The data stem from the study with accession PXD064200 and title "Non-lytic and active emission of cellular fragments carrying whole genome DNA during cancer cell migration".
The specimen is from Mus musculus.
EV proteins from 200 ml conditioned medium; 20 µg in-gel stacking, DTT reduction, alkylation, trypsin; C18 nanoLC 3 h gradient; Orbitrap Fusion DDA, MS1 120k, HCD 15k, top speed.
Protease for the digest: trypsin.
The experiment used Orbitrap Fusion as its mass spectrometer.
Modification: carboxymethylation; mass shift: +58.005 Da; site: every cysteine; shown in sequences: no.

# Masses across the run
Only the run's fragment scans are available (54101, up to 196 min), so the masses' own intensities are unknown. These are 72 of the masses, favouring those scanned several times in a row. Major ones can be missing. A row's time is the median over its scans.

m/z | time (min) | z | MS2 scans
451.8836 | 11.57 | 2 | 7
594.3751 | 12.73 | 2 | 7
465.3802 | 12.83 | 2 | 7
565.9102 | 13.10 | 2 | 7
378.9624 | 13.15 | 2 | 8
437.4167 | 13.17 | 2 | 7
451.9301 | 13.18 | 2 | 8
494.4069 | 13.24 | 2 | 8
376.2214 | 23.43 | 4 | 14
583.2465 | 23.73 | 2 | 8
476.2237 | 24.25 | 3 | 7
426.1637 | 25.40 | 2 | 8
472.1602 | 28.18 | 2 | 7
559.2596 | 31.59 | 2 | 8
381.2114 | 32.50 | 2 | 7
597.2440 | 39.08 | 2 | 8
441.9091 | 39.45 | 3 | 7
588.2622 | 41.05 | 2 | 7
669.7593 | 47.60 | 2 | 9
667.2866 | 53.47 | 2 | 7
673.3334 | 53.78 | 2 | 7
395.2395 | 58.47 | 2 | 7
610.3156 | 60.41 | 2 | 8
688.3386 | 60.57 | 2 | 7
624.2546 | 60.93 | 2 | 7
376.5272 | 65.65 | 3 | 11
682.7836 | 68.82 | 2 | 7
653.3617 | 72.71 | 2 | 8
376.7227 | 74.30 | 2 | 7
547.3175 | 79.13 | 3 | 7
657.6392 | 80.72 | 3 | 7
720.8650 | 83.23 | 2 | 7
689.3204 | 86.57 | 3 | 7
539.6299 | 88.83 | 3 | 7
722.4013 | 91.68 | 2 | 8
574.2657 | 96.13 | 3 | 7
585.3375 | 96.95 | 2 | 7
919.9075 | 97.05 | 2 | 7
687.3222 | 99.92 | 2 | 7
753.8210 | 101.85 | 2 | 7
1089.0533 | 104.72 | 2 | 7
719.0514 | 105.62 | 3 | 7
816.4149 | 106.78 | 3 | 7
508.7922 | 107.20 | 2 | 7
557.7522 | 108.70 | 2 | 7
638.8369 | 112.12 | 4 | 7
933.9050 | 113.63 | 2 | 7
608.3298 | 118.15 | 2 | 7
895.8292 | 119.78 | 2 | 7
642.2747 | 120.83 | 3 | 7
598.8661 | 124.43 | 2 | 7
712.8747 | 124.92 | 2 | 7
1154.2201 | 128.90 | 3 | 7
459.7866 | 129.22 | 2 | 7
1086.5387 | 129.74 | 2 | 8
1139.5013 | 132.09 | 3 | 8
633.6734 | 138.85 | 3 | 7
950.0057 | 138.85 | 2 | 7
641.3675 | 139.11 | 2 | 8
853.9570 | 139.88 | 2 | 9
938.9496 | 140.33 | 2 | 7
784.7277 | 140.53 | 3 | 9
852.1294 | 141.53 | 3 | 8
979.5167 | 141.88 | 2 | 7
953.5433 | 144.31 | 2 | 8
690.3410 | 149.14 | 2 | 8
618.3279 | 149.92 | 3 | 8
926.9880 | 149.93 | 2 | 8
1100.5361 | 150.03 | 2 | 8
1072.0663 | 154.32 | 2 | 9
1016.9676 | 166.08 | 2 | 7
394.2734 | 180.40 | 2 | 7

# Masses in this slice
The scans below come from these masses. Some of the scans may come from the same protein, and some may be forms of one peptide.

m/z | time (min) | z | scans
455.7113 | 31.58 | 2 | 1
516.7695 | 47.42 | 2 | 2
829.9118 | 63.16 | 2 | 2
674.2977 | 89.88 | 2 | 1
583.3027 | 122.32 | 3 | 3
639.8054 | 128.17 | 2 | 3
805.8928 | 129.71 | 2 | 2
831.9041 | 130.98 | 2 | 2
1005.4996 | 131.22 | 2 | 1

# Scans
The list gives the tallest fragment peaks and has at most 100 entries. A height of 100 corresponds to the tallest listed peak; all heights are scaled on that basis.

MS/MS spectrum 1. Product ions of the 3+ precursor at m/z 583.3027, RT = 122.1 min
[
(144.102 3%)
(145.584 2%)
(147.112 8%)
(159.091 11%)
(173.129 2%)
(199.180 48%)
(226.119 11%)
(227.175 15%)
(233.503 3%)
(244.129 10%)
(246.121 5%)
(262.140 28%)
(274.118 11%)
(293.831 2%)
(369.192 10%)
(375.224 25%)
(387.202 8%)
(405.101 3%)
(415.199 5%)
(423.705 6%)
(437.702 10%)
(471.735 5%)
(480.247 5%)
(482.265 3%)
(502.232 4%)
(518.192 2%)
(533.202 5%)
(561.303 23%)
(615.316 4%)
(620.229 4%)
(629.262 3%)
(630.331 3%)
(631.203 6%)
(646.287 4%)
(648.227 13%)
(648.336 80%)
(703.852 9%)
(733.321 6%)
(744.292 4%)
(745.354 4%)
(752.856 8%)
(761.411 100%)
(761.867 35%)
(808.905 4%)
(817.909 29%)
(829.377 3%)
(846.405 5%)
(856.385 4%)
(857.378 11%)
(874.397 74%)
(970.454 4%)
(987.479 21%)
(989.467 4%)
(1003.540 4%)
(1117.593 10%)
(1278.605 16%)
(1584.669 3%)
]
Hits:
#1 ILDKCNEIISWLDK, confident
Peak annotations: 147.112 = y1; 262.140 = y2; 375.224 = y3; 561.303 = y4; 648.336 = y5; 761.411 = y6; 1003.540 = y8; 1117.593 = y9; 1278.605 = y10; 703.852 = y11^2; 817.909 = y13^2; 227.175 = b2; 745.354 = b6; 874.397 = b7; 437.702 = b7^2; 987.479 = b8; 244.129 = y2-H2O; 752.856 = y12-NH3^2; 808.905 = y13-H2O^2; 856.385 = b7-H2O; 857.378 = b7-NH3; 970.454 = b8-NH3; 199.180 = a2; 846.405 = a7; 246.121 = int. SW-CO; 274.118 = int. SW; 369.192 = int. ISW-H2O; 387.202 = int. ISW; 415.199 = int. WLD; 502.232 = int. SWLD; 518.192 = int. CNEI; 533.202 = int. KCNE; 159.091 = Imm-W

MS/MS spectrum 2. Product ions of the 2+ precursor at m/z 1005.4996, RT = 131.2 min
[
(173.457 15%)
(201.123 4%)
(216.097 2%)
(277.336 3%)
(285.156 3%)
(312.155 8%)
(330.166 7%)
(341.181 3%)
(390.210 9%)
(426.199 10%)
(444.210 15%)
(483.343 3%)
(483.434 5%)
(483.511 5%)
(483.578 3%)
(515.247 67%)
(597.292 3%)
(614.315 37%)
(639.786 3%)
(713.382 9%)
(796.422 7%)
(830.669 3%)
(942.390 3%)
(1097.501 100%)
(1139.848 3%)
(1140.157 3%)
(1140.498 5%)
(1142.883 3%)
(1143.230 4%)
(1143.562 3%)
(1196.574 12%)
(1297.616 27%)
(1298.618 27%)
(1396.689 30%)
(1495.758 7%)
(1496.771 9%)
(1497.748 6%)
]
Hits:
#1 (fo)-TVTNAVVTVPAYFNDSQR, likely
#2 TVT(fo)NAVVTVPAYFNDSQR, unlikely
These differ only in where the modification sits.
Peak annotations, taking the likeliest candidate: 390.210 = y3; 1097.501 = y9; 1196.574 = y10; 1297.616 = y11; 1396.689 = y12; 1495.758 = y13; 330.166 = b3; 444.210 = b4; 515.247 = b5; 614.315 = b6; 713.382 = b7; 312.155 = b3-H2O; 426.199 = b4-H2O; 597.292 = b6-NH3; 796.422 = b8-H2O; 201.123 = a2; 216.097 = int. TN; 285.156 = int. NAV; 1298.618 = y11 13C; 1496.771 = y13 13C

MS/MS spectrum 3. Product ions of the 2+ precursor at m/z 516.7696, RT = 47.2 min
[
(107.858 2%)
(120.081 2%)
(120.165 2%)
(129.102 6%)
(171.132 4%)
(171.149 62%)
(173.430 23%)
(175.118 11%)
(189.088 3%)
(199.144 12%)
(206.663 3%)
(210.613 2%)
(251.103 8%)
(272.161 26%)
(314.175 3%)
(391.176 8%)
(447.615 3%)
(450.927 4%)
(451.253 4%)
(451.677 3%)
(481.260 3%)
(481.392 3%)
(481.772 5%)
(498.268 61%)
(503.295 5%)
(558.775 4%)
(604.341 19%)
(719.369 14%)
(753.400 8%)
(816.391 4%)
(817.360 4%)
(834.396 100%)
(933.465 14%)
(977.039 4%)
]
Hits:
#1 VVDDTNITR, confident
Peak annotations: 175.118 = y1; 503.295 = y4; 604.341 = y5; 719.369 = y6; 834.396 = y7; 933.465 = y8; 199.144 = b2; 314.175 = b3; 816.391 = y7-H2O; 171.149 = a2

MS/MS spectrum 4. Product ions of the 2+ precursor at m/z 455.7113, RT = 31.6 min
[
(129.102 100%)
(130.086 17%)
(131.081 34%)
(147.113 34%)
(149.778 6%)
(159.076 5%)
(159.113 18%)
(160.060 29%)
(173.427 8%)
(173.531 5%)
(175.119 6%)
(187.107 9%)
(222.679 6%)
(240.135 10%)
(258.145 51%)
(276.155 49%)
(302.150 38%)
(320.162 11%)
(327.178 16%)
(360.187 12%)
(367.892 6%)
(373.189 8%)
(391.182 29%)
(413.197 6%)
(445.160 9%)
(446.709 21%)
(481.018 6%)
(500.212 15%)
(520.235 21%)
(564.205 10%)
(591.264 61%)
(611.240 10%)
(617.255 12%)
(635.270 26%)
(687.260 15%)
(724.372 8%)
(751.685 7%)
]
Hits:
#1 (fo)-YKAEDEK, probable
Peak annotations: 147.113 = y1; 276.155 = y2; 391.182 = y3; 591.264 = y5; 360.187 = y6^2; 320.162 = b2; 520.235 = b4; 635.270 = b5; 129.102 = y1-H2O; 130.086 = y1-NH3; 258.145 = y2-H2O; 302.150 = b2-H2O; 373.189 = b3-H2O; 617.255 = b5-H2O; 446.709 = precursor-H2O^2; 445.160 = int. AEDE

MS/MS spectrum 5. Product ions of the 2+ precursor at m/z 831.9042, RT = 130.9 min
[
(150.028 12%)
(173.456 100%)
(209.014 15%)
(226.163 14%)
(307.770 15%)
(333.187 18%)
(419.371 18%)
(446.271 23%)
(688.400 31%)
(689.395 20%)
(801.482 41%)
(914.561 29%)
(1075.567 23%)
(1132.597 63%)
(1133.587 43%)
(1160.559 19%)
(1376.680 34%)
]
Hits:
#1 GAGTDEGCLIEILASR, confident
Peak annotations: 333.187 = y3; 446.271 = y4; 688.400 = y6; 801.482 = y7; 914.561 = y8; 1075.567 = y9; 1132.597 = y10; 1376.680 = y12

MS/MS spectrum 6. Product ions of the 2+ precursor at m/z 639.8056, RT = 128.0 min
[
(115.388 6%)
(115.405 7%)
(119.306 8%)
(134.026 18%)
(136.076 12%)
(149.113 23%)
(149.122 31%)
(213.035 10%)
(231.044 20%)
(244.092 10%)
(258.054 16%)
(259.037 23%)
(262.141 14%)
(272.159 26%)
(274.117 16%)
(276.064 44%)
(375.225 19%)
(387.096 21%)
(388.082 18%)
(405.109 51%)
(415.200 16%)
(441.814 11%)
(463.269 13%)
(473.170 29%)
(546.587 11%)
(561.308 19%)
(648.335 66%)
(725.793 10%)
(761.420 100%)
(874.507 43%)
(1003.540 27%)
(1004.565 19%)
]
Against scan 1, this peptide measures about 469.29 Da lighter. Shared peaks include scan 1's y2, y3, y4, y5, y6 and y8. Shifted by that mass: that scan's b6 to 276.064 (b2 here), b7 to 405.109 (b3 here).
Hits:
#1 CNEIISWLDK, confident
Peak annotations: 262.141 = y2; 375.225 = y3; 561.308 = y4; 648.335 = y5; 761.420 = y6; 874.507 = y7; 1003.540 = y8; 276.064 = b2; 405.109 = b3; 258.054 = b2-H2O; 259.037 = b2-NH3; 387.096 = b3-H2O; 388.082 = b3-NH3; 134.026 = a1; 244.092 = int. NE; 274.117 = int. SW; 415.200 = int. WLD

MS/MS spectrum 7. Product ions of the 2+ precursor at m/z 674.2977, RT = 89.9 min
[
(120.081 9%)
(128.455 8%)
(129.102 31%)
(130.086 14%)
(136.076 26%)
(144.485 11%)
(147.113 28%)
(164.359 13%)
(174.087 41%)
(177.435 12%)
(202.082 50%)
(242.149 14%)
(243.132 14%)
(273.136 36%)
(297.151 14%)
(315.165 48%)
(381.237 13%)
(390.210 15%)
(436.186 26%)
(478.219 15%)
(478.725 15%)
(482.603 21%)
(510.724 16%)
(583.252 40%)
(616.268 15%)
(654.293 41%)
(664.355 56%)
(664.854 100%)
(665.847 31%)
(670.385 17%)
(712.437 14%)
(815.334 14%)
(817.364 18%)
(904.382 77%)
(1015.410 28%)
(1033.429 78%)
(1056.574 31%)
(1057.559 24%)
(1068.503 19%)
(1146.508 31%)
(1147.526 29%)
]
Hits: no reliable match

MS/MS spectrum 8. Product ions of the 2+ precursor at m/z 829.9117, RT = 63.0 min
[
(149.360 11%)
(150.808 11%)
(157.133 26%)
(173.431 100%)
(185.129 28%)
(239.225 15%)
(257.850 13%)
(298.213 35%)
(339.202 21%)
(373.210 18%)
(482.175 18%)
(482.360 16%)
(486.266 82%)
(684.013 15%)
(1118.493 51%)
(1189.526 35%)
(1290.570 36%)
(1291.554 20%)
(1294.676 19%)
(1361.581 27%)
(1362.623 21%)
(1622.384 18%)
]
Hits:
#1 ALLATASQCQQPAGNK, probable
Peak annotations: 486.266 = y5; 1118.493 = y10; 1189.526 = y11; 1290.570 = y12; 185.129 = b2; 298.213 = b3; 157.133 = a2

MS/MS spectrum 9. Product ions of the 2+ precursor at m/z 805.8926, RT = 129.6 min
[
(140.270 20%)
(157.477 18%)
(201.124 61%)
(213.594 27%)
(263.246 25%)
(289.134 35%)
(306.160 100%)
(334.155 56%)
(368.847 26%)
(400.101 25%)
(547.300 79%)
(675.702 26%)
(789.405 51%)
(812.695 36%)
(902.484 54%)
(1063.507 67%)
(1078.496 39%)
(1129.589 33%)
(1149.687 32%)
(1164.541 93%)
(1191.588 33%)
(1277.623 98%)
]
Hits:
#1 WFLTCINQPQFR, confident
Peak annotations: 547.300 = y4; 789.405 = y6; 902.484 = y7; 1063.507 = y8; 1164.541 = y9; 1277.623 = y10; 334.155 = b2; 306.160 = a2

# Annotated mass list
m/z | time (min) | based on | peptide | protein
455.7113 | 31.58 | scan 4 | (fo)-YKAEDEK | Hspa8
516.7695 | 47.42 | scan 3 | VVDDTNITR | Krt18 (or a close relative)
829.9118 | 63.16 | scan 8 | ALLATASQCQQPAGNK | Cap1
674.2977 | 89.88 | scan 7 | no label | -
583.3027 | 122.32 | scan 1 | ILDKCNEIISWLDK | Hspa8
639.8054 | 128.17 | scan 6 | CNEIISWLDK | Hspa8
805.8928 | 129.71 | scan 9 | WFLTCINQPQFR | Eef1g
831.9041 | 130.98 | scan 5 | GAGTDEGCLIEILASR | Anxa4
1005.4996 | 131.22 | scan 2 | (fo)-TVTNAVVTVPAYFNDSQR (site uncertain) | Hspa8

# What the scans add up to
- Scans 1, 2, 4 and 6: 4 peptides of Heat shock cognate 71 kDa protein (Hspa8, P63017). These scans cover residues 138-155, 525-531 and 570-583 of its 646 residues.